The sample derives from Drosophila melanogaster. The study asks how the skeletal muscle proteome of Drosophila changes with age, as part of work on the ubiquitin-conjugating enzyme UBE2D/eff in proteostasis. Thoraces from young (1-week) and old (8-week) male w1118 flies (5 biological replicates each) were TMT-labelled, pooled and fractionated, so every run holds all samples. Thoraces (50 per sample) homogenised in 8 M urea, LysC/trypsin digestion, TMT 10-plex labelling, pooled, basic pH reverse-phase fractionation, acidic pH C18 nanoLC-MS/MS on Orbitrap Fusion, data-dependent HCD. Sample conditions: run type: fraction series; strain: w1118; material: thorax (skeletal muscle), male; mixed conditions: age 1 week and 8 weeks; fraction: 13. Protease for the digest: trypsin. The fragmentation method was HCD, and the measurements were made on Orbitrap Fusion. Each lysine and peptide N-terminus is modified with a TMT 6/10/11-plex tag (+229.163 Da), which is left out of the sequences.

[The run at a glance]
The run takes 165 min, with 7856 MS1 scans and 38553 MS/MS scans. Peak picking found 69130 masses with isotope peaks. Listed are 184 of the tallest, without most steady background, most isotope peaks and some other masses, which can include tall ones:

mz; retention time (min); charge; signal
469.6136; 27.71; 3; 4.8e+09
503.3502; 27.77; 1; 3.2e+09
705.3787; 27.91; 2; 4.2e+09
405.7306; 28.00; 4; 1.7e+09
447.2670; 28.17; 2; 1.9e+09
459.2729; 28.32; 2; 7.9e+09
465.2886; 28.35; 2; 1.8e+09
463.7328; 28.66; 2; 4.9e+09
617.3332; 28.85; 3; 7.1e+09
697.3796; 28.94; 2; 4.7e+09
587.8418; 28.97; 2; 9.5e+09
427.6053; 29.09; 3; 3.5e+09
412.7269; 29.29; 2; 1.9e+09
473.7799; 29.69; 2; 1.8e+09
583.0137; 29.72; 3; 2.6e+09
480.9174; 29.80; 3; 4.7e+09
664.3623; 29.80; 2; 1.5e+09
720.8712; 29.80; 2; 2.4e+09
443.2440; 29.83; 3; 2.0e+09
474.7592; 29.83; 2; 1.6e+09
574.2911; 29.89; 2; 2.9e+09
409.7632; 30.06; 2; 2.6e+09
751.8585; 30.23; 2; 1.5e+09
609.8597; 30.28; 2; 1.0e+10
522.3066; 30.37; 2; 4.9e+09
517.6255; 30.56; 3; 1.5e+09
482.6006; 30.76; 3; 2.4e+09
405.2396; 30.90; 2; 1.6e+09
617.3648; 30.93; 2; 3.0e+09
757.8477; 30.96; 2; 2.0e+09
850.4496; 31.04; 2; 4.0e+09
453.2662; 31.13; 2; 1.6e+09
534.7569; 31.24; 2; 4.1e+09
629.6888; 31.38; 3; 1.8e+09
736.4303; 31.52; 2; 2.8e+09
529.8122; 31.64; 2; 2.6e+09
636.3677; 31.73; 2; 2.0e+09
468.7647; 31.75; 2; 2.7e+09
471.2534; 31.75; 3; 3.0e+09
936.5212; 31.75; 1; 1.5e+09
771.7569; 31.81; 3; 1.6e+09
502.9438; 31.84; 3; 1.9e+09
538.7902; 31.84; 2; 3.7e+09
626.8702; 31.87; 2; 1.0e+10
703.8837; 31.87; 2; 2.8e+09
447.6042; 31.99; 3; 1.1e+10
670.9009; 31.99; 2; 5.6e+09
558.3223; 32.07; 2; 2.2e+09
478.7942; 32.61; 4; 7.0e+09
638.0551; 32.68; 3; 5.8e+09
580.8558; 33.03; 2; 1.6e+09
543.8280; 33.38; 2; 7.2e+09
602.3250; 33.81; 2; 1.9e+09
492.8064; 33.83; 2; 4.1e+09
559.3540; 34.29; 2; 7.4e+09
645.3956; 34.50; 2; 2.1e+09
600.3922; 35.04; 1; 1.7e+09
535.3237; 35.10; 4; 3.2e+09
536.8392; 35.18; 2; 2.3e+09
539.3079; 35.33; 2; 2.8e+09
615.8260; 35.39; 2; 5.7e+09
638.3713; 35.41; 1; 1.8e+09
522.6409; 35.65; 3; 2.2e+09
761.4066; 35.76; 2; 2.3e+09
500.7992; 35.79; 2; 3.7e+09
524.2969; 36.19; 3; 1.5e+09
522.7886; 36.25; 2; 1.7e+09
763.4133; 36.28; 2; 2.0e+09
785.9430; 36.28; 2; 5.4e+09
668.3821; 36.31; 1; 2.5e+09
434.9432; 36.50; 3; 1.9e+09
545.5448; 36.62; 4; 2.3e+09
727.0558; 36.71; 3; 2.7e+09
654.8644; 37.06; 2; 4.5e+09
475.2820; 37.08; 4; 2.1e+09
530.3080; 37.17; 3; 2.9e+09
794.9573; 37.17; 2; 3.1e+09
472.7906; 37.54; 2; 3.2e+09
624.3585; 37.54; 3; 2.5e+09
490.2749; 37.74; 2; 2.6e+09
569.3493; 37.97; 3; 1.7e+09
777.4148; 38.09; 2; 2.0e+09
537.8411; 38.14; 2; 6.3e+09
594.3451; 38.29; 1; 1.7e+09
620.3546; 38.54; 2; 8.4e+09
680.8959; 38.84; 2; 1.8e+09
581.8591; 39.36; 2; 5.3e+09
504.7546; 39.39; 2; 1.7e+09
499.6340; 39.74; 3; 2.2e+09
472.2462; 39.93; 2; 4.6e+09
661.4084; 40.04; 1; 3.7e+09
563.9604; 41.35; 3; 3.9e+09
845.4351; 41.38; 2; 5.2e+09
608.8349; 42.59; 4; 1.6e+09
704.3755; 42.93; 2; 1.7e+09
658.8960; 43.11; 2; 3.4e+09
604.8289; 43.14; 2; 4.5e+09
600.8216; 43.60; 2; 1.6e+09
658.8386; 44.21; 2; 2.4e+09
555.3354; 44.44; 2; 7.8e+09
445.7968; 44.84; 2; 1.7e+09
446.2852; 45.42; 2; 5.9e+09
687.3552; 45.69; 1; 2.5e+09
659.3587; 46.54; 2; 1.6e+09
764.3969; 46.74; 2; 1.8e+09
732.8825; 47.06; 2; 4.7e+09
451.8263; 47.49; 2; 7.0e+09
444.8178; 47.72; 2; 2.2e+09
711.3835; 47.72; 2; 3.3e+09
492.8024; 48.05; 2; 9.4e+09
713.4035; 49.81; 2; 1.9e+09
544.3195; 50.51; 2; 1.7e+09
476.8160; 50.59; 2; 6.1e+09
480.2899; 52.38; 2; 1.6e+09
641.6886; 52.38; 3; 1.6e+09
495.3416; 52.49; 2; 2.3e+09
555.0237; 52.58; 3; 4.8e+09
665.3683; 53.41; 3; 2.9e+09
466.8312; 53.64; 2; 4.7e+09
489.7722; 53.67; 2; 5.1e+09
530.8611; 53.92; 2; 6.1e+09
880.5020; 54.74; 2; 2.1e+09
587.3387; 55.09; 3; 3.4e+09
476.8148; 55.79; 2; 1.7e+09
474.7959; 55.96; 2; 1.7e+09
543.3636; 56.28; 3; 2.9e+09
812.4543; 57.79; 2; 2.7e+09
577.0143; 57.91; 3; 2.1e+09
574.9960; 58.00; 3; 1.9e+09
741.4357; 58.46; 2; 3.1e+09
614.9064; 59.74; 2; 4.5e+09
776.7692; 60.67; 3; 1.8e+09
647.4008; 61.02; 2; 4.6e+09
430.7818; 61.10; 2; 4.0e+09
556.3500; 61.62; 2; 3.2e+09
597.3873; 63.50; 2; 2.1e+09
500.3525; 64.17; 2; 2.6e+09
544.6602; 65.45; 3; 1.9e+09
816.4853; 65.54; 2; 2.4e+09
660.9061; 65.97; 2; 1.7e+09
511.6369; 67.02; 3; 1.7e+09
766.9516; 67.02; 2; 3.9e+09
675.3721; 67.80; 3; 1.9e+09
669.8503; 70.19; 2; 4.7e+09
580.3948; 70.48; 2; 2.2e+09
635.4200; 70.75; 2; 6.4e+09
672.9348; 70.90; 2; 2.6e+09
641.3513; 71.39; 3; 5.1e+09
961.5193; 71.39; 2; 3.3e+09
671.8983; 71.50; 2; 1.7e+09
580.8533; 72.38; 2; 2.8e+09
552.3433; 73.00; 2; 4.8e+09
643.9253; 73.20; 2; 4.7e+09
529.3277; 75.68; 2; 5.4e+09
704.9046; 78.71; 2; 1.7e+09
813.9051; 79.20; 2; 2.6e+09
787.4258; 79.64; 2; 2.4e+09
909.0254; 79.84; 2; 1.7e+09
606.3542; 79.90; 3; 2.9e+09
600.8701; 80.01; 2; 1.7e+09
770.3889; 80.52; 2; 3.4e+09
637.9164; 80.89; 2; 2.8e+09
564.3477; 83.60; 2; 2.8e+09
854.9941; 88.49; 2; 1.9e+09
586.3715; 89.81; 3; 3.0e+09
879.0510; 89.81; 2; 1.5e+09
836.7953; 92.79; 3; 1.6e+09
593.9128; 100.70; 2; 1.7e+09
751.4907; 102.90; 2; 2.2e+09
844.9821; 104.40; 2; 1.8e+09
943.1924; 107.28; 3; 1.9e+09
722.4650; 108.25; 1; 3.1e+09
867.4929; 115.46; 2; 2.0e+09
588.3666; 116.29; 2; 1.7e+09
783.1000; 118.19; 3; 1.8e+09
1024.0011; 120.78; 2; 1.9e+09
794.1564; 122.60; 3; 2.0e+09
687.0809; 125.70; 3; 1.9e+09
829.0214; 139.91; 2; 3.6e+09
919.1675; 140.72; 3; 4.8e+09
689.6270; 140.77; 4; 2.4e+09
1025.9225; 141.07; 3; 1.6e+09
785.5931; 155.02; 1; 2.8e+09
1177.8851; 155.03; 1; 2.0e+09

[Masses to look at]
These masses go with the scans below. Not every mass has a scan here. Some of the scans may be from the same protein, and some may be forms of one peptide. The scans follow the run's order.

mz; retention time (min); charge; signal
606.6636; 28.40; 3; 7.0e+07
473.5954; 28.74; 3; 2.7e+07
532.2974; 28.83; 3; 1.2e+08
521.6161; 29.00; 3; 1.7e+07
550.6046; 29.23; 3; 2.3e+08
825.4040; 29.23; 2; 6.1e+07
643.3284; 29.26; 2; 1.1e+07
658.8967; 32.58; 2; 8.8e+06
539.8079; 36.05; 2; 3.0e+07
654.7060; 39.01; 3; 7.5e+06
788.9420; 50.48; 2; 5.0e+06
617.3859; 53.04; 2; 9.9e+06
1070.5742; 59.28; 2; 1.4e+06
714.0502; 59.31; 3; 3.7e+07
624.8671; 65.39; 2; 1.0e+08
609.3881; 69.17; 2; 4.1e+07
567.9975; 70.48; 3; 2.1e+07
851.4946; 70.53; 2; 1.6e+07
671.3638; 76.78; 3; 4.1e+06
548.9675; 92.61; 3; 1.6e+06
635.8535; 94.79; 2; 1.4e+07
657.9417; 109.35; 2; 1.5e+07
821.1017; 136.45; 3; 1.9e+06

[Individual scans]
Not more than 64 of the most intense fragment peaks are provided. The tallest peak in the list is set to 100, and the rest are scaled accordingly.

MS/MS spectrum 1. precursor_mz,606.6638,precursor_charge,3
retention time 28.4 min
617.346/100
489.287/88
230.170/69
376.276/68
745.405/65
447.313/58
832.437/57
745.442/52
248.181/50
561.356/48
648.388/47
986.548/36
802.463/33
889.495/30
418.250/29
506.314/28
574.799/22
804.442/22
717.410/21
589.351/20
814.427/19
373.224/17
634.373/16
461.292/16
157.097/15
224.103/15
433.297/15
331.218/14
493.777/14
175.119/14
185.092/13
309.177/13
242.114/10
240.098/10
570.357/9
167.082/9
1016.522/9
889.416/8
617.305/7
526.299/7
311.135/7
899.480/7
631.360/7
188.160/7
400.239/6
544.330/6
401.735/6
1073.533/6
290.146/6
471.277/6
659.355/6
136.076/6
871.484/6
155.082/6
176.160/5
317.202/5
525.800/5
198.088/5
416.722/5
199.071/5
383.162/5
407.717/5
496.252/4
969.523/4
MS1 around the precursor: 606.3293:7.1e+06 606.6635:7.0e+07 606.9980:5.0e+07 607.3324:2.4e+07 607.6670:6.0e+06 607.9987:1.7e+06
Identified fragments: int GP at 155.082 | int SP-CO at 157.097 | int SP-H2O at 167.082 | int SP at 185.092 | int PSG-H2O at 224.103 | whole tag at 230.170 | int PSG at 242.114 | b1+ at 331.218 | y5++ at 373.224 | y1+ at 376.276 | b2-H2O+ at 400.239 | y6++ at 401.735 | b2+ at 418.250 | y2+ at 447.313 | a3+ at 461.292 | b3-H2O+ at 471.277 | b3+ at 489.287 | y8++ at 493.777 | y3-NH3+ at 544.330 | y3+ at 561.356 | a4+ at 589.351 | b4+ at 617.346 | y4-NH3+ at 631.360 | y4+ at 648.388 | a5+ at 717.410 | b5+ at 745.405 | y5+ at 745.442 | y6+ at 802.463 | a6+ at 804.442 | b6-H2O+ at 814.427 | b6+ at 832.437 | y7-H2O+ at 871.484 | y7+ at 889.495 | y8-NH3+ at 969.523 | y8+ at 986.548 | b8+ at 1016.522 | b9+ at 1073.533
Peptide candidates:
- TSAQQSPSGPSNAK, probability 0.99
Source protein: Cytokine-like nuclear factor N-PAC (Ndf, Q8T079)

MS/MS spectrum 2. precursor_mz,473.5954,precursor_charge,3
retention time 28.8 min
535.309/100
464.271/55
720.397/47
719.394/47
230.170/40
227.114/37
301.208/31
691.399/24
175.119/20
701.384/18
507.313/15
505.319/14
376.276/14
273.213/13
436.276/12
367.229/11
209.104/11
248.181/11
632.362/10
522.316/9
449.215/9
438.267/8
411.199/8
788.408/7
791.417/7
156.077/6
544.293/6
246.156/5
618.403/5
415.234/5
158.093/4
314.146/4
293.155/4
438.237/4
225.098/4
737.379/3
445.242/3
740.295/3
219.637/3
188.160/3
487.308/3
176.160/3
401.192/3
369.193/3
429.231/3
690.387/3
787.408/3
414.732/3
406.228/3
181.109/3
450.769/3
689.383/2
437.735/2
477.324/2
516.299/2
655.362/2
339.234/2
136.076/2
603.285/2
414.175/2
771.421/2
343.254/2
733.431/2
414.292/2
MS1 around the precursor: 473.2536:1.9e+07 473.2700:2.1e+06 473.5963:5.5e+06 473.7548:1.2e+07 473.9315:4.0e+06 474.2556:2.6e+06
Identified fragments: b2++ at 219.637 | whole tag at 230.170 | b3++ at 293.155 | a1+ at 339.234 | b1+ at 367.229 | y1+ at 376.276 | b5++ at 401.192 | b2+ at 438.267 | y2-H2O+ at 487.308 | y2+ at 505.319 | y3+ at 618.403 | y4+ at 733.431 | b5-CH4SO+ at 737.379
Peptide candidates:
- HAM(+15.99)TDIEK, probability 0.90
Source protein: Cytokine-like nuclear factor N-PAC (Ndf, Q8T079)

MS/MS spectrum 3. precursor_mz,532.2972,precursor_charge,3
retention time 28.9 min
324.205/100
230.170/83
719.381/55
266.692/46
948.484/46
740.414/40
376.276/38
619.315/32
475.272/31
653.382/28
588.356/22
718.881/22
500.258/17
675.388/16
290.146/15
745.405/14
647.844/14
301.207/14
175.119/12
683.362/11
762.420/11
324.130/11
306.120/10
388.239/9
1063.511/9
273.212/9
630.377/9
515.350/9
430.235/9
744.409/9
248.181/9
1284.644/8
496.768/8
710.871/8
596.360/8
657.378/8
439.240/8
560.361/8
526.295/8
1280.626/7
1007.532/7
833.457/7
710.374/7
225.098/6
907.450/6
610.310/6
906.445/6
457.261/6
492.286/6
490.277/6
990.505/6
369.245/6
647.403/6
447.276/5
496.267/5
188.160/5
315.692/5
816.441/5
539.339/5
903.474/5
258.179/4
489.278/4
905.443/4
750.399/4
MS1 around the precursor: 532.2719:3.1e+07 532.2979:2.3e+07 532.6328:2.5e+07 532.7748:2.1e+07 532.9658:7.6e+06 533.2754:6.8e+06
Identified fragments: whole tag at 230.170 | y2-NH3++ at 258.179 | y2++ at 266.692 | a1+ at 273.212 | b1+ at 301.207 | y3-NH3++ at 315.692 | y3++ at 324.205 | y1+ at 376.276 | b2+ at 388.239 | a3+ at 447.276 | b3-H2O+ at 457.261 | b3+ at 475.272 | y2-NH3+ at 515.350 | p-H2O+++ at 526.295 | a4+ at 560.361 | b4+ at 588.356 | b10++ at 610.310 | y3-NH3+ at 630.377 | y3+ at 647.403 | y10++ at 647.844 | b5-H2O+ at 657.378 | b5+ at 675.388 | b6-H2O+ at 744.409 | y4-NH3+ at 745.405 | b6+ at 762.420 | y5-NH3+ at 816.441 | b7+ at 833.457 | y6-NH3+ at 903.474 | b8+ at 948.484 | y7-NH3+ at 990.505 | y7+ at 1007.532 | b9+ at 1063.511
Peptide candidates:
- ASSLSSADDRK, probability 0.99
Source protein: CAP, isoform R (CAP, Q966V0)

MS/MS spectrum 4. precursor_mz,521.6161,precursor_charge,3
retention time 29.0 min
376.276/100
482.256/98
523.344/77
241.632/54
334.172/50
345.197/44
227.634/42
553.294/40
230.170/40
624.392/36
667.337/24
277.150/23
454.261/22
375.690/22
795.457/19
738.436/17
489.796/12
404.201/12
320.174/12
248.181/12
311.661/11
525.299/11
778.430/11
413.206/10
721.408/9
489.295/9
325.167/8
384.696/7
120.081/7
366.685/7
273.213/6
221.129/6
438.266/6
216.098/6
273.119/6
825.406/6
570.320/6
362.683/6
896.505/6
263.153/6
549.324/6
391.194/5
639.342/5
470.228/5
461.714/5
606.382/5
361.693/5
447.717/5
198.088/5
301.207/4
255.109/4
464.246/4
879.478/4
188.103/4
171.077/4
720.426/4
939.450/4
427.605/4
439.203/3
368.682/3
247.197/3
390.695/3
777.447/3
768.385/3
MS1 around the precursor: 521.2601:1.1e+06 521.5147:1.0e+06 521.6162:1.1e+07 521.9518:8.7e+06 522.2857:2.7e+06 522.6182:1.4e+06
Identified fragments: F immonium at 120.081 | int NT-CO at 188.103 | int NT-H2O at 198.088 | int NT at 216.098 | whole tag at 230.170 | b2++ at 241.632 | int NTG-H2O at 255.109 | int NTG at 273.119 | b3++ at 277.150 | b4-H2O++ at 325.167 | b4++ at 334.172 | b1+ at 345.197 | b5-H2O++ at 375.690 | y1+ at 376.276 | b5++ at 384.696 | b6-H2O++ at 404.201 | b6++ at 413.206 | a2+ at 454.261 | b7-NH3++ at 461.714 | b2-H2O+ at 464.246 | b7++ at 470.228 | b2+ at 482.256 | y2+ at 523.344 | a3+ at 525.299 | b3+ at 553.294 | y3-H2O+ at 606.382 | y3+ at 624.392 | a4+ at 639.342 | b4+ at 667.337 | y4-H2O+ at 720.426 | y4-NH3+ at 721.408 | y4+ at 738.436 | b5+ at 768.385 | y5-H2O+ at 777.447 | y5-NH3+ at 778.430 | y5+ at 795.457 | b6+ at 825.406 | y6-NH3+ at 879.478 | y6+ at 896.505 | b7+ at 939.450
Peptide candidates:
- DHANTGNTFK, probability 0.99
Source protein: Calcium uptake protein 1 homolog, mitochondrial (MICU1, A2VEI2)

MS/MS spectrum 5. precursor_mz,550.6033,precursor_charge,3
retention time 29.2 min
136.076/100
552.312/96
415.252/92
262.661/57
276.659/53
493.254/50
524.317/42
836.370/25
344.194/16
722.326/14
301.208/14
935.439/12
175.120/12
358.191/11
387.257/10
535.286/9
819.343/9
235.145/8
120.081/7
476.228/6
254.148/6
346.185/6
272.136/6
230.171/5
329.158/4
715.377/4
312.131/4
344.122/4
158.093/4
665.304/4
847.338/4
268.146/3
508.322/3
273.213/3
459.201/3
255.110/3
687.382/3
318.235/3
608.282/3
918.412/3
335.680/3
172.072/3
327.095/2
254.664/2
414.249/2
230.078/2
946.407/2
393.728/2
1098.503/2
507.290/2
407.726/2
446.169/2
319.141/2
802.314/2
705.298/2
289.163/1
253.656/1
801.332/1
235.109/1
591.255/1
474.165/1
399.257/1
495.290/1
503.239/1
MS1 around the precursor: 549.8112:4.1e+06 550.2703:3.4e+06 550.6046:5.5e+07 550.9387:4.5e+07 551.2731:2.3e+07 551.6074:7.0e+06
Identified fragments: F immonium at 120.081 | Y immonium at 136.076 | y1-NH3+ at 158.093 | int NG at 172.072 | y1+ at 175.120 | int GGD at 230.078 | whole tag at 230.171 | b3-NH3++ at 268.146 | y2-NH3+ at 272.136 | a1+ at 273.213 | b3++ at 276.659 | y2+ at 289.163 | b1+ at 301.208 | int FGN at 319.141 | y3-NH3+ at 329.158 | int NGGD at 344.122 | y3+ at 346.185 | b4++ at 358.191 | a2+ at 387.257 | b5++ at 407.726 | b2+ at 415.252 | y4-NH3+ at 476.228 | y4+ at 493.254 | a3+ at 524.317 | b3-NH3+ at 535.286 | b3+ at 552.312 | y5-NH3+ at 591.255 | y5+ at 608.282 | y6+ at 665.304 | a4+ at 687.382 | y7-NH3+ at 705.298 | b4+ at 715.377 | y7+ at 722.326 | y8-NH3+ at 819.343 | y8+ at 836.370 | y9-NH3+ at 918.412 | y9+ at 935.439 | y10+ at 1098.503
Peptide candidates:
- ANHYVNGGDFGNR, probability 0.99
Source protein: Large ribosomal subunit protein uL30 (RpL7, P32100)

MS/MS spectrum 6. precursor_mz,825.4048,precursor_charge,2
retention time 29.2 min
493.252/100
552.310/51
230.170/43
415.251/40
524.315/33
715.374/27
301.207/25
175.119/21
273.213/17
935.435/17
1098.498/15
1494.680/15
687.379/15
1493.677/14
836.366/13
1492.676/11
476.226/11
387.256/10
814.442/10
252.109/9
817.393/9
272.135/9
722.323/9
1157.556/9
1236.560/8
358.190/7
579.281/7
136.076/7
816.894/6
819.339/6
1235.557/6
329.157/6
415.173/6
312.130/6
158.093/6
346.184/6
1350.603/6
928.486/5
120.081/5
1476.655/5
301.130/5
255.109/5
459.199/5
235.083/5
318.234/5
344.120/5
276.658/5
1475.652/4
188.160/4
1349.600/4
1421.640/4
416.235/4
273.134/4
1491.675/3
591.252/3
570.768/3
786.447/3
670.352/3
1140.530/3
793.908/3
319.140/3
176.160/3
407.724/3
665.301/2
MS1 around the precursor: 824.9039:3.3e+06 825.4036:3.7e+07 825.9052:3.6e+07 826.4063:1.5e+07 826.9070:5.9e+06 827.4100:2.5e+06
The same neutral mass as scan 5, in a different charge state and at about the same time. Shared peaks include that scan's y1+, y3+, y4+, y6+, y7+, y8+, y9+ and y10+.
Identified fragments: F immonium at 120.081 | Y immonium at 136.076 | y1-NH3+ at 158.093 | y1+ at 175.119 | whole tag at 230.170 | int NH at 252.109 | y2-NH3+ at 272.135 | int HY-CO at 273.134 | a1+ at 273.213 | int HY at 301.130 | b1+ at 301.207 | int FGN at 319.140 | y3-NH3+ at 329.157 | int NGGD at 344.120 | y3+ at 346.184 | a2+ at 387.256 | int NHY at 415.173 | b2+ at 415.251 | y4-NH3+ at 476.226 | y4+ at 493.252 | a3+ at 524.315 | b3+ at 552.310 | b9-NH3++ at 570.768 | b9++ at 579.281 | y5-NH3+ at 591.252 | y6+ at 665.301 | a4+ at 687.379 | b4+ at 715.374 | y7+ at 722.323 | a5+ at 786.447 | b5+ at 814.442 | p-NH3++ at 816.894 | p-NH3++ iso1 at 817.393 | y8-NH3+ at 819.339 | y8+ at 836.366 | b6+ at 928.486 | y9+ at 935.435 | y10+ at 1098.498 | b9-NH3+ at 1140.530 | b9+ at 1157.556 | y11+ at 1235.557 | y11+ iso1 at 1236.560 | y12+ at 1349.600 | y12+ iso1 at 1350.603
Peptide candidates:
- ANHYVNGGDFGNR, probability 0.99
Source protein: Large ribosomal subunit protein uL30 (RpL7, P32100)

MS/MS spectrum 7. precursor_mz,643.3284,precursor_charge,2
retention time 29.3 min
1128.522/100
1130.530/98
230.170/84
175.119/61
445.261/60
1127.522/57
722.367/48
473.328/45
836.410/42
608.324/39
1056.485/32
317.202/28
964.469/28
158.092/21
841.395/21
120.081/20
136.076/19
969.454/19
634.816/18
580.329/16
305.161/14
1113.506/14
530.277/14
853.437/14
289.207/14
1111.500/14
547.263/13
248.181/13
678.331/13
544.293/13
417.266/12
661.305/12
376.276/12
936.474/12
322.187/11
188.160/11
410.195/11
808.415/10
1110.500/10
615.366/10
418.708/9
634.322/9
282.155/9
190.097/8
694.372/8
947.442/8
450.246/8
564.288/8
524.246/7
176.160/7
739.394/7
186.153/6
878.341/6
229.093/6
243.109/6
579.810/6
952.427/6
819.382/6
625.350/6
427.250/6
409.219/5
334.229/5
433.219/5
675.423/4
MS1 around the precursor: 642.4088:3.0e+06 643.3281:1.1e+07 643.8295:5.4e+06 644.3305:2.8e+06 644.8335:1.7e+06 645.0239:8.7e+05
Identified fragments: F immonium at 120.081 | Y immonium at 136.076 | y1-NH3+ at 158.092 | y1+ at 175.119 | int NN at 229.093 | whole tag at 230.170 | int NQ at 243.109 | a1+ at 289.207 | y2-NH3+ at 305.161 | b1+ at 317.202 | y2+ at 322.187 | a2+ at 417.266 | b2-H2O+ at 427.250 | y3-NH3+ at 433.219 | b2+ at 445.261 | y3+ at 450.246 | y4-NH3+ at 547.263 | y4+ at 564.288 | a3+ at 580.329 | b3+ at 608.324 | p-H2O++ at 634.322 | p-NH3++ at 634.816 | y5-NH3+ at 661.305 | y5+ at 678.331 | a4+ at 694.372 | b4+ at 722.367 | a5+ at 808.415 | b5-NH3+ at 819.382 | b5+ at 836.410 | y6+ at 841.395 | a6+ at 936.474 | b6-NH3+ at 947.442 | y7-NH3+ at 952.427 | b6+ at 964.469 | y7+ at 969.454
Peptide candidates:
- SQYNNQFR, probability 0.99
Source protein: ATP-dependent RNA helicase DDX42 (DmRH27, Q9VTC1)

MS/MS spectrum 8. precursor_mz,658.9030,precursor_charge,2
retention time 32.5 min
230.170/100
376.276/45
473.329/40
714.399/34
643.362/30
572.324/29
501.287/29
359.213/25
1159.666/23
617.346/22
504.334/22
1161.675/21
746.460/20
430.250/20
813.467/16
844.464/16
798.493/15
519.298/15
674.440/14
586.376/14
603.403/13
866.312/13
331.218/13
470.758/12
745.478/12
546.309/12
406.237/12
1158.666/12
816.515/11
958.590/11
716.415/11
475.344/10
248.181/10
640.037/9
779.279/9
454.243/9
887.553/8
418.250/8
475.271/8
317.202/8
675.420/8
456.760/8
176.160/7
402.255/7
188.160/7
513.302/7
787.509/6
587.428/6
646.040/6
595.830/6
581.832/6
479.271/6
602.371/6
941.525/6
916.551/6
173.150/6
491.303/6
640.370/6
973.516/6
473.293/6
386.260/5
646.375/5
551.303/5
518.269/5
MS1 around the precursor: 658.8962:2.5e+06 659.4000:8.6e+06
Identified fragments: whole tag at 230.170 | a1+ at 331.218 | b1+ at 359.213 | y1+ at 376.276 | a2+ at 402.255 | b2+ at 430.250 | a3+ at 473.293 | b3+ at 501.287 | y2+ at 504.334 | b4+ at 572.324 | y3-NH3+ at 586.376 | y3+ at 603.403 | b5+ at 643.362 | y4+ at 674.440 | b6+ at 714.399 | y5+ at 745.478 | b7+ at 813.467 | y6+ at 816.515 | y7+ at 887.553 | b8+ at 941.525 | y8+ at 958.590
Peptide candidates:
- EAAAAAVQK, probability 0.99
Source protein: Liprin-alpha, isoform E (Liprin-alpha, M9PCD4)

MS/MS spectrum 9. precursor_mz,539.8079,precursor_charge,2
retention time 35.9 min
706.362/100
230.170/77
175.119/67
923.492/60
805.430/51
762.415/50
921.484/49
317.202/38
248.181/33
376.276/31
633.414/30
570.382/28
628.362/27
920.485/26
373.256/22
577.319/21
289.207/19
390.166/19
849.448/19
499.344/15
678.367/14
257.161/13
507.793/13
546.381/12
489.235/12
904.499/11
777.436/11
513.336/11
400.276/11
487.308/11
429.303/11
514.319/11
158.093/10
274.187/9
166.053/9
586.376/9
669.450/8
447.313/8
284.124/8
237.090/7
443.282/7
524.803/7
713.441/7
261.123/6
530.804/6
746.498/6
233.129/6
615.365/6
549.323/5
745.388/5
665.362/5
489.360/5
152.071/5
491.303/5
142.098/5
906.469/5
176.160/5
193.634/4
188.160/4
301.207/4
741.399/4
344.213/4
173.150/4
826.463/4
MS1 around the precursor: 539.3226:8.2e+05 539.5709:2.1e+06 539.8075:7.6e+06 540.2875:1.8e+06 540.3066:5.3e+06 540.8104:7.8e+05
Identified fragments: y1-NH3+ at 158.093 | y1+ at 175.119 | whole tag at 230.170 | y2-NH3+ at 257.161 | y2+ at 274.187 | a1+ at 289.207 | b1+ at 317.202 | y3+ at 373.256 | int PYE at 390.166 | int PYEV at 489.235 | p-H2O++ at 530.804 | a3+ at 549.323 | b3+ at 577.319 | y5+ at 665.362 | a4+ at 678.367 | b4+ at 706.362 | y6-NH3+ at 745.388 | y6+ at 762.415 | a5+ at 777.436 | b5+ at 805.430 | b6+ at 904.499
Peptide candidates:
- SPYEVVR, probability 0.99
Source protein: UPAR/Ly6 domain-containing protein qvr (qvr, B5A5T4)

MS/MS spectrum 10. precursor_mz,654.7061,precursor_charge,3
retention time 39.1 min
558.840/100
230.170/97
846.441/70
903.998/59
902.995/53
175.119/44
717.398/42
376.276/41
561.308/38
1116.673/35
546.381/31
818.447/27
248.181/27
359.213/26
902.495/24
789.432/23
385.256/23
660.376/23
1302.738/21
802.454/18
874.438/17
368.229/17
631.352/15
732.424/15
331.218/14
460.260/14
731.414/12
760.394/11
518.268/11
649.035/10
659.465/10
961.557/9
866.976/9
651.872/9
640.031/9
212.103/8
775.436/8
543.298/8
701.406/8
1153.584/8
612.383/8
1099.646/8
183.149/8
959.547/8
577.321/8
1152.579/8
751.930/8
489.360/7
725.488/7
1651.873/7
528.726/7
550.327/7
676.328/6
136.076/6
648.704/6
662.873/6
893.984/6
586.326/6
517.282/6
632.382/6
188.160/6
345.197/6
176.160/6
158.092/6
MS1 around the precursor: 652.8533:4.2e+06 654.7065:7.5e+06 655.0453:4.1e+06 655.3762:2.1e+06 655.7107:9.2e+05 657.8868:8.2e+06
Identified fragments: Y immonium at 136.076 | y1-NH3+ at 158.092 | y1+ at 175.119 | int PN at 212.103 | whole tag at 230.170 | a1+ at 331.218 | b1+ at 359.213 | y3-NH3+ at 368.229 | y3+ at 385.256 | b2+ at 460.260 | b3-H2O+ at 543.298 | y7-NH3++ at 550.327 | y7++ at 558.840 | b3+ at 561.308 | a4+ at 632.382 | p-H2O+++ at 648.704 | p-NH3+++ at 649.035 | y9++ at 651.872 | b4+ at 660.376 | y10++ at 701.406 | b5+ at 717.398 | y4-NH3+ at 725.488 | int PNYK at 732.424 | y11++ at 751.930 | b10++ at 789.432 | y12++ at 802.454 | a6+ at 818.447 | b6+ at 846.441 | y7-NH3+ at 1099.646 | y7+ at 1116.673 | y9+ at 1302.738
Peptide candidates:
- ETTVGEPNYKPIR, probability 0.99
Source protein: Centrocortin, isoform A (Cen, Q9VIK6)

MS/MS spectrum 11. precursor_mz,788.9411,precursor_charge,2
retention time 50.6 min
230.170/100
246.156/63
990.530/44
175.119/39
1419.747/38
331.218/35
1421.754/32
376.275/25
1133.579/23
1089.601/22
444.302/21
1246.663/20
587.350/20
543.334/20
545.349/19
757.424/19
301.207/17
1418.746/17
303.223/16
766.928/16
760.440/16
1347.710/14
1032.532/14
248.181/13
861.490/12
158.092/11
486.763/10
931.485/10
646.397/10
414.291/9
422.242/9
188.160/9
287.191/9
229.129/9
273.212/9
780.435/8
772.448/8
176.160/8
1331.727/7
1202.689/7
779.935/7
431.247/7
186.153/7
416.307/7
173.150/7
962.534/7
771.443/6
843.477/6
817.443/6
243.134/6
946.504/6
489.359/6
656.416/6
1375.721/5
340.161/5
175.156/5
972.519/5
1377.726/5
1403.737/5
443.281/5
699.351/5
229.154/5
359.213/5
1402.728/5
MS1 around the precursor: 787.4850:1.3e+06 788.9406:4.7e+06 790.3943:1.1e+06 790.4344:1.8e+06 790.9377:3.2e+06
Identified fragments: y1-NH3+ at 158.092 | y1+ at 175.119 | y2-NH3+ at 229.129 | whole tag at 230.170 | int LE at 243.134 | y2+ at 246.156 | a1+ at 303.223 | b1+ at 331.218 | a2+ at 416.307 | b2+ at 444.302 | b3+ at 545.349 | y5+ at 587.350 | b4+ at 646.397 | b5+ at 760.440 | p-H2O++ at 779.935 | p-H2O++ iso1 at 780.435 | y7+ at 817.443 | b6-H2O+ at 843.477 | b6+ at 861.490 | y8+ at 931.485 | a7+ at 962.534 | b7-H2O+ at 972.519 | b7+ at 990.530 | y9+ at 1032.532 | b8+ at 1089.601 | y10+ at 1133.579 | b9+ at 1202.689 | y11+ at 1246.663 | b10+ at 1331.727
Peptide candidates:
- TLTTNTEVLEAR, probability 0.99
Source protein: Centrocortin, isoform A (Cen, Q9VIK6)

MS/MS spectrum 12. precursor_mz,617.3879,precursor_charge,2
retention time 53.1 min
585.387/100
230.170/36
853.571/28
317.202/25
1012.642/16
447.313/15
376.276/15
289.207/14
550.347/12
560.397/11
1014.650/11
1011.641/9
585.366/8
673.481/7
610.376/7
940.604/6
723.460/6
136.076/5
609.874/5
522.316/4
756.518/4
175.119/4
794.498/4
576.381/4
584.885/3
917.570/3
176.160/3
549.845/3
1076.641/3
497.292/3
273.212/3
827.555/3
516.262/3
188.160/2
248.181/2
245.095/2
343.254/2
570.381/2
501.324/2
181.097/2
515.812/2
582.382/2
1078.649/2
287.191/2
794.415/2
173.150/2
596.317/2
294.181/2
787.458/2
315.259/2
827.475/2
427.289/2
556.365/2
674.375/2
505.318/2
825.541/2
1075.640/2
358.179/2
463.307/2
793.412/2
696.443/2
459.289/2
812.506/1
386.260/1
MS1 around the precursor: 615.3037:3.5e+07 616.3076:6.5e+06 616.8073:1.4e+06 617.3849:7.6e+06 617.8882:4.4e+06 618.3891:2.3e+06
Identified fragments: whole tag at 230.170 | a1+ at 289.207 | b1+ at 317.202 | int PM(+15.99)L at 358.179 | y1+ at 376.276 | a2+ at 386.260 | y6-CH4SO++ at 427.289 | y2+ at 447.313 | y6++ at 459.289 | b3-CH4SO+ at 497.292 | y3+ at 560.397 | p-CH4SO++ at 585.387 | b4-CH4SO+ at 610.376 | y4+ at 673.481 | b4+ at 674.375 | b5-CH4SO+ at 723.460 | y5-CH4SO+ at 756.518 | b5+ at 787.458 | b6-CH4SO+ at 794.498 | y6-CH4SO+ at 853.571 | y6+ at 917.570
Peptide candidates:
- SPM(+15.99)LLAK, probability 0.99
Source protein: Cytokine-like nuclear factor N-PAC (Ndf, Q8T079)

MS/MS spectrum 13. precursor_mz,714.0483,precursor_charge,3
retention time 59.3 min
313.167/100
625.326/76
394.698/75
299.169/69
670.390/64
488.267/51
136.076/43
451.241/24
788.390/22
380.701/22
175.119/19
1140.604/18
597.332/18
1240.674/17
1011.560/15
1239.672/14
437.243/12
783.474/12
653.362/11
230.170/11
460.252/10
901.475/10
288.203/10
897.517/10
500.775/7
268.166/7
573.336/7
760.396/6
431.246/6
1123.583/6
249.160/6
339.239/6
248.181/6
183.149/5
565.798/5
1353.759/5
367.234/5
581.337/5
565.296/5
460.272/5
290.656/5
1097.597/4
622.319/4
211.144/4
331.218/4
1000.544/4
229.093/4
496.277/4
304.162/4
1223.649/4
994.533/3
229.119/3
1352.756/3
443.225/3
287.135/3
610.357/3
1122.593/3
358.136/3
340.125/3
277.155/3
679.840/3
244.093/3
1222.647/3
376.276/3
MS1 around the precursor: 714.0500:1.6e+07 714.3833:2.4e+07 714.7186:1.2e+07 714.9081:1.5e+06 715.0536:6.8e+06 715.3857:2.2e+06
Identified fragments: Y immonium at 136.076 | y1+ at 175.119 | int LP-CO at 183.149 | int LP at 211.144 | int NN at 229.093 | int VE at 229.119 | whole tag at 230.170 | int EN at 244.093 | int YI-CO at 249.160 | int PLG at 268.166 | int YI at 277.155 | y2-NH3+ at 287.135 | y2+ at 304.162 | b4++ at 313.167 | int ENN-H2O at 340.125 | int ENN at 358.136 | int PLGV at 367.234 | b5++ at 394.698 | b2+ at 431.246 | y4-NH3+ at 443.225 | b6++ at 451.241 | y4+ at 460.252 | a3+ at 460.272 | b3+ at 488.267 | int PLGVE at 496.277 | b7++ at 500.775 | b8++ at 565.296 | b8++ iso1 at 565.798 | y5+ at 573.336 | a4+ at 597.332 | b9++ at 622.319 | b4+ at 625.326 | y6-NH3+ at 653.362 | y6+ at 670.390 | a5+ at 760.396 | y7+ at 783.474 | b5+ at 788.390 | y8+ at 897.517 | b6+ at 901.475 | y9-NH3+ at 994.533 | b7+ at 1000.544 | y9+ at 1011.560 | y10-H2O+ at 1122.593 | y10-NH3+ at 1123.583 | y10+ at 1140.604 | y11-NH3+ at 1222.647 | y11-NH3+ iso1 at 1223.649 | y11+ at 1239.672 | y11+ iso1 at 1240.674 | y12+ at 1352.756 | y12+ iso1 at 1353.759
Peptide candidates:
- SNGHYIVENNLPLGVER, probability 0.99
Source protein: Protein yellow (yellow-c, Q9VJQ3)

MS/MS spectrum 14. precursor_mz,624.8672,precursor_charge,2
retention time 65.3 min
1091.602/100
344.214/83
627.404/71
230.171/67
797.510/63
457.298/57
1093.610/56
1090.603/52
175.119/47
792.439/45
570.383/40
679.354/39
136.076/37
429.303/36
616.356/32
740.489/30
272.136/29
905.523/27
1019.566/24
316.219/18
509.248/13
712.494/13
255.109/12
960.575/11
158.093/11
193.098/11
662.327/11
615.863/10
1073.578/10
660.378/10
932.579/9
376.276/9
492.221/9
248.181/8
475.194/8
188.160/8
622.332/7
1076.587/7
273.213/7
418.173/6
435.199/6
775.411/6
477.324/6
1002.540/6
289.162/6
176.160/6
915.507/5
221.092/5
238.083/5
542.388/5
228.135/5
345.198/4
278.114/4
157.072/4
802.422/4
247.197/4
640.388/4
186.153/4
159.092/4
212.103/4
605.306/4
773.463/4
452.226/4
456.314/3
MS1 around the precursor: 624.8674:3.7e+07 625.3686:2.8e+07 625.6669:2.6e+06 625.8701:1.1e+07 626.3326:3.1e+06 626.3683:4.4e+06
Identified fragments: Y immonium at 136.076 | y1-NH3+ at 158.093 | y1+ at 175.119 | int GY-CO at 193.098 | int GY at 221.092 | int GLG at 228.135 | whole tag at 230.171 | y2-NH3+ at 272.136 | int YN at 278.114 | y2+ at 289.162 | a1+ at 316.219 | b1+ at 344.214 | a2+ at 429.303 | y3-NH3+ at 435.199 | y3+ at 452.226 | b2+ at 457.298 | y4-NH3+ at 492.221 | y4+ at 509.248 | a3+ at 542.388 | b3+ at 570.383 | y5-NH3+ at 605.306 | p-H2O++ at 615.863 | p-NH3++ at 616.356 | y5+ at 622.332 | b4+ at 627.404 | y6-NH3+ at 662.327 | y6+ at 679.354 | a5+ at 712.494 | b5+ at 740.489 | y7-NH3+ at 775.411 | y7+ at 792.439 | b6+ at 797.510 | y8+ at 905.523 | a7+ at 932.579 | b7+ at 960.575
Peptide candidates:
- NILGLGYNR, probability 0.99
Source protein: Ubiquinone biosynthesis protein COQ9, mitochondrial (Coq9, Q8MKN0)

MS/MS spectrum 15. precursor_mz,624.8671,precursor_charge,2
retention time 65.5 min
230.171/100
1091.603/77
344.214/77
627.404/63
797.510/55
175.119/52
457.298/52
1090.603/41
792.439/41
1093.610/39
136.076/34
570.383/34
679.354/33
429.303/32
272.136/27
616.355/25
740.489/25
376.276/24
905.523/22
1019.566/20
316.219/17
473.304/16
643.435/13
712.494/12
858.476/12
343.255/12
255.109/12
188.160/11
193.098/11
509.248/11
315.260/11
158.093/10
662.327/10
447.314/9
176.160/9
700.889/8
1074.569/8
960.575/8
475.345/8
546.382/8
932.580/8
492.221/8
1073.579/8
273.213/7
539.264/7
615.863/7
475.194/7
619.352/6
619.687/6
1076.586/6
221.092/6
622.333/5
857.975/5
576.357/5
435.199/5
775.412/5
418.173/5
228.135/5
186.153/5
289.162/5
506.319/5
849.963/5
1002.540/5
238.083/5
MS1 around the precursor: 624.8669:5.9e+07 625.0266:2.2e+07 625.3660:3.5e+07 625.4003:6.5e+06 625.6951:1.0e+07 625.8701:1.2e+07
The same precursor as scan 14 and at about the same time. Recurring here: scan 14's b7+, y1+, y2+, y4+, y5+, y6+, y7+ and y8+.
Identified fragments: Y immonium at 136.076 | y1-NH3+ at 158.093 | y1+ at 175.119 | int GY-CO at 193.098 | int GY at 221.092 | int GLG at 228.135 | whole tag at 230.171 | y2-NH3+ at 272.136 | y2+ at 289.162 | a1+ at 316.219 | b1+ at 344.214 | a2+ at 429.303 | y3-NH3+ at 435.199 | b2+ at 457.298 | y4-NH3+ at 492.221 | y4+ at 509.248 | b3+ at 570.383 | p-H2O++ at 615.863 | p-NH3++ at 616.355 | y5+ at 622.333 | b4+ at 627.404 | y6-NH3+ at 662.327 | y6+ at 679.354 | a5+ at 712.494 | b5+ at 740.489 | y7-NH3+ at 775.412 | y7+ at 792.439 | b6+ at 797.510 | y8+ at 905.523 | a7+ at 932.580 | b7+ at 960.575
Peptide candidates:
- NILGLGYNR, probability 0.99
Source protein: Ubiquinone biosynthesis protein COQ9, mitochondrial (Coq9, Q8MKN0)

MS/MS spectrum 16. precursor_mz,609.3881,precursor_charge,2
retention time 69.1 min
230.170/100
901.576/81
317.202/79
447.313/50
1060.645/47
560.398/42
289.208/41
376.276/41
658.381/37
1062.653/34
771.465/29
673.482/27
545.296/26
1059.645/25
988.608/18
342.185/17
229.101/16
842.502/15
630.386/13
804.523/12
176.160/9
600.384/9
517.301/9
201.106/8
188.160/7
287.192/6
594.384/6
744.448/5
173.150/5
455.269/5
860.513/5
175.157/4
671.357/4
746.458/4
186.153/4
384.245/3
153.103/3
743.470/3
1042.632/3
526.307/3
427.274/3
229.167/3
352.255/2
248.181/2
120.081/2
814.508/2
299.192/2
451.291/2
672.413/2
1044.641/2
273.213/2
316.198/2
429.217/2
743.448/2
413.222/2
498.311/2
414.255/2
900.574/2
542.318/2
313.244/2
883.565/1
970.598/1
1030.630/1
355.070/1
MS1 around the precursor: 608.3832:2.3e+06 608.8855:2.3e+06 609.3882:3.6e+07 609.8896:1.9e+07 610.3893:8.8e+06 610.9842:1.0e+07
Relative to scan 12, the neutral mass is about 16.00 Da lighter. The peaks in common include that scan's b1+, y1+, y2+, y3+ and y4+. Shifted by that mass, divided by the ion's charge: that scan's b4+ to 658.381, b5+ to 771.465, y6+ to 901.576, y6++ to 451.291.
Identified fragments: int PM-CO at 201.106 | int PM at 229.101 | whole tag at 230.170 | a1+ at 289.208 | b1+ at 317.202 | int PML at 342.185 | y1+ at 376.276 | b2+ at 414.255 | y2+ at 447.313 | y6++ at 451.291 | int PMLL at 455.269 | a3+ at 517.301 | int PMLLA at 526.307 | b3+ at 545.296 | y3+ at 560.398 | p-H2O++ at 600.384 | a4+ at 630.386 | b4+ at 658.381 | y4+ at 673.482 | a5+ at 743.470 | b5+ at 771.465 | y5+ at 804.523 | a6+ at 814.508 | b6+ at 842.502 | y6+ at 901.576
Peptide candidates:
- SPMLLAK, probability 0.99
Source protein: Cytokine-like nuclear factor N-PAC (Ndf, Q8T079)

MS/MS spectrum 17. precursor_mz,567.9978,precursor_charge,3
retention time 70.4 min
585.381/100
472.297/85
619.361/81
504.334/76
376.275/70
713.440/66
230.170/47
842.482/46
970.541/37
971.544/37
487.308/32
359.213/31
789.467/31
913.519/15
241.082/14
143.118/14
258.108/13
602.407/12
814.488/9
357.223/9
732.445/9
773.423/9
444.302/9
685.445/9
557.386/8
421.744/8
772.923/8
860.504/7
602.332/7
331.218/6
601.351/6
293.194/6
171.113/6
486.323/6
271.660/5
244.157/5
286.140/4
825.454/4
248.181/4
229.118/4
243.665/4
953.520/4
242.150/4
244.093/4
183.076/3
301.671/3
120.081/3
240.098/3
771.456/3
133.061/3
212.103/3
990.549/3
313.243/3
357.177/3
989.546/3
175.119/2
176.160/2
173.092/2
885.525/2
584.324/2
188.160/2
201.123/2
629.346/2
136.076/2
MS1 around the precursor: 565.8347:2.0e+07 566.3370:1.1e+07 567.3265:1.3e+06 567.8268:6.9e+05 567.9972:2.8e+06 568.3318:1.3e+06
Identified fragments: int GL-CO at 143.118 | int GL at 171.113 | int LD-CO at 201.123 | int LD at 229.118 | whole tag at 230.170 | int QE-H2O at 240.098 | int LQ at 242.150 | int DQ at 244.093 | y2-NH3++ at 244.157 | int QE at 258.108 | int GLD at 286.140 | y3-NH3++ at 301.671 | a1+ at 331.218 | int LDQ at 357.177 | b1+ at 359.213 | y1+ at 376.275 | a2+ at 444.302 | b2+ at 472.297 | y2-H2O+ at 486.323 | y2-NH3+ at 487.308 | y2+ at 504.334 | a3+ at 557.386 | b3+ at 585.381 | y3-H2O+ at 601.351 | y3-NH3+ at 602.332 | y3+ at 619.361 | a4+ at 685.445 | b4+ at 713.440 | y4+ at 732.445 | y5-H2O+ at 771.456 | y5+ at 789.467 | a5+ at 814.488 | b5-NH3+ at 825.454 | b5+ at 842.482 | y6+ at 860.504 | a6+ at 885.525 | b6+ at 913.519 | b7-NH3+ at 953.520 | b7+ at 970.541 | y7-H2O+ at 971.544 | y7+ at 989.546 | y7+ iso1 at 990.549
Peptide candidates:
- ELLQEAGLDQK, probability 0.99
Source protein: Uncharacterized protein, isoform A (Dmel\CG33301, Q9VL46)

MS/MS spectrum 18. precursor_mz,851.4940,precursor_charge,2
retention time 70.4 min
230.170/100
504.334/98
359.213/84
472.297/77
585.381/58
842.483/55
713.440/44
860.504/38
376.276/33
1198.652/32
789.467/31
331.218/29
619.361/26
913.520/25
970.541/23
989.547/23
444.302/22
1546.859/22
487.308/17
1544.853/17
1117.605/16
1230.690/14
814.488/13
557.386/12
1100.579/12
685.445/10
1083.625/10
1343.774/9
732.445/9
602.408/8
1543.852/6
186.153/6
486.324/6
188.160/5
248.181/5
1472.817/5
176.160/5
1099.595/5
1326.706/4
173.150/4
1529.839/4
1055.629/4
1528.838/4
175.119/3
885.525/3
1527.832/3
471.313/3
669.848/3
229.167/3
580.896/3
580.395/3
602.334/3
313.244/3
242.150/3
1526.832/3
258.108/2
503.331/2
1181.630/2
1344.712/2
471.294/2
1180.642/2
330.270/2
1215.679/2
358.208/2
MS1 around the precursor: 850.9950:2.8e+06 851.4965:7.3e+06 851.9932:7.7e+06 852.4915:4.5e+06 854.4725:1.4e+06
Same neutral mass as scan 17, at another charge and at about the same time. Recurring here: scan 17's b7+, y1+, y2+, y3+, y4+, y5+, y6+ and y7+.
Identified fragments: whole tag at 230.170 | int LQ at 242.150 | int QE at 258.108 | a1+ at 331.218 | b1+ at 359.213 | y1+ at 376.276 | a2+ at 444.302 | b2+ at 472.297 | y2-H2O+ at 486.324 | y2-NH3+ at 487.308 | y2+ at 504.334 | a3+ at 557.386 | b3+ at 585.381 | y3-NH3+ at 602.334 | y3+ at 619.361 | a4+ at 685.445 | b4+ at 713.440 | y4+ at 732.445 | y5+ at 789.467 | a5+ at 814.488 | b5+ at 842.483 | y6+ at 860.504 | a6+ at 885.525 | b6+ at 913.520 | b7+ at 970.541 | y7+ at 989.547 | a8+ at 1055.629 | b8+ at 1083.625 | y8-H2O+ at 1099.595 | y8-NH3+ at 1100.579 | y8+ at 1117.605 | b9-H2O+ at 1180.642 | b9-NH3+ at 1181.630 | b9+ at 1198.652 | y9+ at 1230.690 | b10+ at 1326.706 | y10+ at 1343.774
Peptide candidates:
- ELLQEAGLDQK, probability 0.99
Source protein: Uncharacterized protein, isoform A (Dmel\CG33301, Q9VL46)

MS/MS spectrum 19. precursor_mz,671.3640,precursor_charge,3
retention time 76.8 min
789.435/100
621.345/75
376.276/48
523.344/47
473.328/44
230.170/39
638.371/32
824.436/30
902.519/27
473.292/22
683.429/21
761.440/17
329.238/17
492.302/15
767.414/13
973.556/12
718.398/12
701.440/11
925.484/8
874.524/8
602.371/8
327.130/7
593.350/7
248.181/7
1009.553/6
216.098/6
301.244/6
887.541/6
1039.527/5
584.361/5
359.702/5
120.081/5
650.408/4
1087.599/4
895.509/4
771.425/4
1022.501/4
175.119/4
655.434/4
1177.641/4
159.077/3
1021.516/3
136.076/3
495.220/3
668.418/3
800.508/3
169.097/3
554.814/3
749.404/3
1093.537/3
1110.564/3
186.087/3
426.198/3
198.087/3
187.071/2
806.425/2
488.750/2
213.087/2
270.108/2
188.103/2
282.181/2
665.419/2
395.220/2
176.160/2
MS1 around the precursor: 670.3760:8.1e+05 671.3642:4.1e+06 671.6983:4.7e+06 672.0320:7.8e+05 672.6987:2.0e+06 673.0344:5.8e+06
Identified fragments: F immonium at 120.081 | Y immonium at 136.076 | int TG at 159.077 | int PA at 169.097 | int AN at 186.087 | int GE at 187.071 | int NT-CO at 188.103 | int NT-H2O at 198.087 | int NT at 216.098 | whole tag at 230.170 | int PAL at 282.181 | a1+ at 301.244 | b1+ at 329.238 | y1+ at 376.276 | b2+ at 492.302 | y2+ at 523.344 | a3+ at 593.350 | b3+ at 621.345 | y3+ at 638.371 | b4+ at 718.398 | y4-H2O+ at 749.404 | a5+ at 761.440 | y4+ at 767.414 | b5-H2O+ at 771.425 | b5+ at 789.435 | y5-H2O+ at 806.425 | y5+ at 824.436 | a6+ at 874.524 | b6+ at 902.519 | y6+ at 925.484 | b7+ at 973.556 | y7-H2O+ at 1021.516 | y7-NH3+ at 1022.501 | y7+ at 1039.527 | b8+ at 1087.599 | y8-NH3+ at 1093.537 | y8+ at 1110.564
Peptide candidates:
- VYEPALANTGEDFK, probability 0.99
Source protein: GH11867p (Rpb7, Q95U32)

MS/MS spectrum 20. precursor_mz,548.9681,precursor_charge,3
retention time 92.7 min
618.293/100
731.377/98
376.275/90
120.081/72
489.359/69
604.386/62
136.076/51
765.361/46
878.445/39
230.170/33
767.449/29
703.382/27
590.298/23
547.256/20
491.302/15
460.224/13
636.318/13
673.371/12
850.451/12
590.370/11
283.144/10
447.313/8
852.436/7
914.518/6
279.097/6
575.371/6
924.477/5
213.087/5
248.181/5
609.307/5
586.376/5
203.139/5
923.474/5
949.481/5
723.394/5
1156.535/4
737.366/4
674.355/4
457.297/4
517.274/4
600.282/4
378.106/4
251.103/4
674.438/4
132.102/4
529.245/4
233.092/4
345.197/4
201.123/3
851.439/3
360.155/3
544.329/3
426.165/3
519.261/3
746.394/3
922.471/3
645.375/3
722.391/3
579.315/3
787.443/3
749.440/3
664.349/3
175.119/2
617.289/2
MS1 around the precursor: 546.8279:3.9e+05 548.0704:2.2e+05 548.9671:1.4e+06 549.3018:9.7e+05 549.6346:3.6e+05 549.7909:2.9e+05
Identified fragments: F immonium at 120.081 | Y immonium at 136.076 | whole tag at 230.170 | int YD-CO at 251.103 | int YD at 279.097 | b1+ at 345.197 | y1+ at 376.275 | int FYD at 426.165 | b2+ at 460.224 | y2+ at 489.359 | a3+ at 519.261 | b3-H2O+ at 529.245 | b3+ at 547.256 | y3-H2O+ at 586.376 | a4+ at 590.298 | b4-H2O+ at 600.282 | y3+ at 604.386 | b4+ at 618.293 | a5+ at 703.382 | b5+ at 731.377 | y4-H2O+ at 749.440 | y4+ at 767.449 | a6+ at 850.451 | b6+ at 878.445 | y5+ at 914.518 | b8+ at 1156.535
Peptide candidates:
- DDSALFYDLK, probability 0.99
Source protein: Probable ATP-dependent RNA helicase DDX23 (Dmel\CG10333, Q9VJ74)

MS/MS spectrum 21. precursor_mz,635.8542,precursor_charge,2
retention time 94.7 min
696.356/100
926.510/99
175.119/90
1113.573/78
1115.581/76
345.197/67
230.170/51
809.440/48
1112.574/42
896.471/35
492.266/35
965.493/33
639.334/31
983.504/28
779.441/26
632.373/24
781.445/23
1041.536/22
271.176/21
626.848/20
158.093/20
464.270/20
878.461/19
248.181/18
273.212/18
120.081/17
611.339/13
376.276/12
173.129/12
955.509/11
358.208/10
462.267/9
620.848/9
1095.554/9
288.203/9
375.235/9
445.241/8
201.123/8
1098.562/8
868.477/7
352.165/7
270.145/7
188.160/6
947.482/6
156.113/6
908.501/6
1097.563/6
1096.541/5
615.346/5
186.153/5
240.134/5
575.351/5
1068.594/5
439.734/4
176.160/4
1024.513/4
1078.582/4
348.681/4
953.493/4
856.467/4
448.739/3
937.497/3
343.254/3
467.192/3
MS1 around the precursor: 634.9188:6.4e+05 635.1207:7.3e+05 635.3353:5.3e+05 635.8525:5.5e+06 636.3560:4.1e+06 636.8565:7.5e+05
Identified fragments: F immonium at 120.081 | y1-NH3+ at 158.093 | int LS-CO at 173.129 | y1+ at 175.119 | int LS at 201.123 | whole tag at 230.170 | y2-NH3+ at 271.176 | y2+ at 288.203 | b1+ at 345.197 | int FFG at 352.165 | y3-NH3+ at 358.208 | y3+ at 375.235 | y4-NH3+ at 445.241 | y4+ at 462.267 | a2+ at 464.270 | b2+ at 492.266 | y5+ at 575.351 | a3+ at 611.339 | y6-NH3+ at 615.346 | p-H2O++ at 626.848 | y6+ at 632.373 | b3+ at 639.334 | b4+ at 696.356 | y7+ at 779.441 | a5+ at 781.445 | b5+ at 809.440 | a6+ at 868.477 | b6-H2O+ at 878.461 | b6+ at 896.471 | y8-H2O+ at 908.501 | y8+ at 926.510 | a7+ at 955.509 | b7-H2O+ at 965.493 | b7+ at 983.504 | b8-H2O+ at 1078.582
Peptide candidates:
- DFFGLSSLR, probability 0.99
Source protein: CAP, isoform R (CAP, Q966V0)

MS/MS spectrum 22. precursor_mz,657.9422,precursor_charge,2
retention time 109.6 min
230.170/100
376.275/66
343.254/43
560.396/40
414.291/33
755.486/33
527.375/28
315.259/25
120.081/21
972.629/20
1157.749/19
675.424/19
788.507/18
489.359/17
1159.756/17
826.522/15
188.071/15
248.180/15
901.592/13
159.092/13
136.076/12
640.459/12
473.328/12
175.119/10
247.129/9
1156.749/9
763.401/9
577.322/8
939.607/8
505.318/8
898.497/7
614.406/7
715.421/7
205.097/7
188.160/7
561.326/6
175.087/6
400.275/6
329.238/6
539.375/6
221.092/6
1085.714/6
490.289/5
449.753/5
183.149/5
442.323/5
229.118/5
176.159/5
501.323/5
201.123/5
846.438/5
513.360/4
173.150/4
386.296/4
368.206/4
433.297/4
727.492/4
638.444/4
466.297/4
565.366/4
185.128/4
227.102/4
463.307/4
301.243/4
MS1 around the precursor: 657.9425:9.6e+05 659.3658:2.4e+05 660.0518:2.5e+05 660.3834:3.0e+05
Identified fragments: no assignments
Peptide candidates: no confident match

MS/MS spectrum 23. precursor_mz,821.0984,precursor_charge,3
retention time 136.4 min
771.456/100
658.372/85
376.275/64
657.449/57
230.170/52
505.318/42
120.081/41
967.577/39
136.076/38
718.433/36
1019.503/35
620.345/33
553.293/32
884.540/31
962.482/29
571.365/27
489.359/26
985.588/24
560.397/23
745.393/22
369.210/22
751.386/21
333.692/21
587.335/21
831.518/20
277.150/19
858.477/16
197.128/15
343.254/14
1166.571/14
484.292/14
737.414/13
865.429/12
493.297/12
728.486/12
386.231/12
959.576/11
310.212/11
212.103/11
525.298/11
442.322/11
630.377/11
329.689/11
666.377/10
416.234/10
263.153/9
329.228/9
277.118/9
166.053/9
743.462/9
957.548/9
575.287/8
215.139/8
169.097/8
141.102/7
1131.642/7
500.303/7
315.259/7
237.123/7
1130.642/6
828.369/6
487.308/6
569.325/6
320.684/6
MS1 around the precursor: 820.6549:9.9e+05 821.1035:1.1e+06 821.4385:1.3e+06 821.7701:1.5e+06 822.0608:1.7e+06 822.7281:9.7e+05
Identified fragments: F immonium at 120.081 | Y immonium at 136.076 | int IT-H2O at 197.128 | int PN at 212.103 | int IT at 215.139 | whole tag at 230.170 | y1+ at 376.275 | y2-H2O+ at 487.308 | b3+ at 500.303 | y2+ at 505.318 | b4-H2O+ at 569.325 | b4+ at 587.335 | y3+ at 620.345 | a5+ at 630.377 | b5+ at 658.372 | a6+ at 743.462 | y4+ at 751.386 | b6+ at 771.456 | y5+ at 865.429 | b7+ at 884.540 | y6+ at 962.482 | b8-H2O+ at 967.577 | b8+ at 985.588 | y7+ at 1019.503 | b9-H2O+ at 1130.642 | b9-H2O+ iso1 at 1131.642 | y8+ at 1166.571
Peptide candidates:
- GVNSALITYFFGPNMDEK, probability 0.99
Source protein: Calcium uptake protein 1 homolog, mitochondrial (MICU1, A2VEI2)

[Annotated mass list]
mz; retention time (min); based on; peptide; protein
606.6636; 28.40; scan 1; TSAQQSPSGPSNAK; Ndf
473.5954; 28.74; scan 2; HAM(+15.99)TDIEK; Ndf
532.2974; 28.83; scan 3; ASSLSSADDRK; CAP
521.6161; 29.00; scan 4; DHANTGNTFK; MICU1
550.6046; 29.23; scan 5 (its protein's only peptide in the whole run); ANHYVNGGDFGNR; RpL7 (rests on one peptide)
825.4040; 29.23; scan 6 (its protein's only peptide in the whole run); ANHYVNGGDFGNR; RpL7 (rests on one peptide)
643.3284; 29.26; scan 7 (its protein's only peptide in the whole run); SQYNNQFR; DmRH27 (rests on one peptide)
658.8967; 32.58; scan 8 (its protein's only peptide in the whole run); EAAAAAVQK; Liprin-alpha (rests on one peptide)
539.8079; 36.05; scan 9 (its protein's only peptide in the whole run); SPYEVVR; qvr (rests on one peptide)
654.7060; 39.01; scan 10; ETTVGEPNYKPIR; Cen
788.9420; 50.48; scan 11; TLTTNTEVLEAR; Cen
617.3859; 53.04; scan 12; SPM(+15.99)LLAK; Ndf
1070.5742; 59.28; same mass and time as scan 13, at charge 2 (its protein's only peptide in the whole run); SNGHYIVENNLPLGVER; yellow-c (rests on one peptide)
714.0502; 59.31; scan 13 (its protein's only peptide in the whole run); SNGHYIVENNLPLGVER; yellow-c (rests on one peptide)
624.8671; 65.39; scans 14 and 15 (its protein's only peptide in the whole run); NILGLGYNR; Coq9 (rests on one peptide)
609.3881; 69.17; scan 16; SPMLLAK; Ndf
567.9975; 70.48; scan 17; ELLQEAGLDQK; Uncharacterized protein, isoform A (Q9VL46)
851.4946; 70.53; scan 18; ELLQEAGLDQK; Uncharacterized protein, isoform A (Q9VL46)
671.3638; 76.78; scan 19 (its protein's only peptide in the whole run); VYEPALANTGEDFK; Rpb7 (rests on one peptide)
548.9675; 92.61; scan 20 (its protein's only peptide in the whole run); DDSALFYDLK; Probable ATP-dependent RNA helicase DDX23 (Q9VJ74) (rests on one peptide)
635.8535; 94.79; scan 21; DFFGLSSLR; CAP
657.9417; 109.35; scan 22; unlabelled; -
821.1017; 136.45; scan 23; GVNSALITYFFGPNMDEK; MICU1

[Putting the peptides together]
- Scans 1, 2, 12 and 16: 3 peptides of Cytokine-like nuclear factor N-PAC (Ndf, Q8T079). These scans cover residues 97-104, 223-236 and 528-534 of its 602 residues.
- Scans 3 and 21: 2 peptides of CAP, isoform R (CAP, Q966V0). These scans cover residues 634-644 and 1152-1160 of its 1743 residues.
- Scans 4 and 23: 2 peptides of Calcium uptake protein 1 homolog, mitochondrial (MICU1, A2VEI2). These scans cover residues 312-339 of its 525 residues.
- Scans 10 and 11: 2 peptides of Centrocortin, isoform A (Cen, Q9VIK6). These scans cover residues 108-119 and 595-607 of its 790 residues.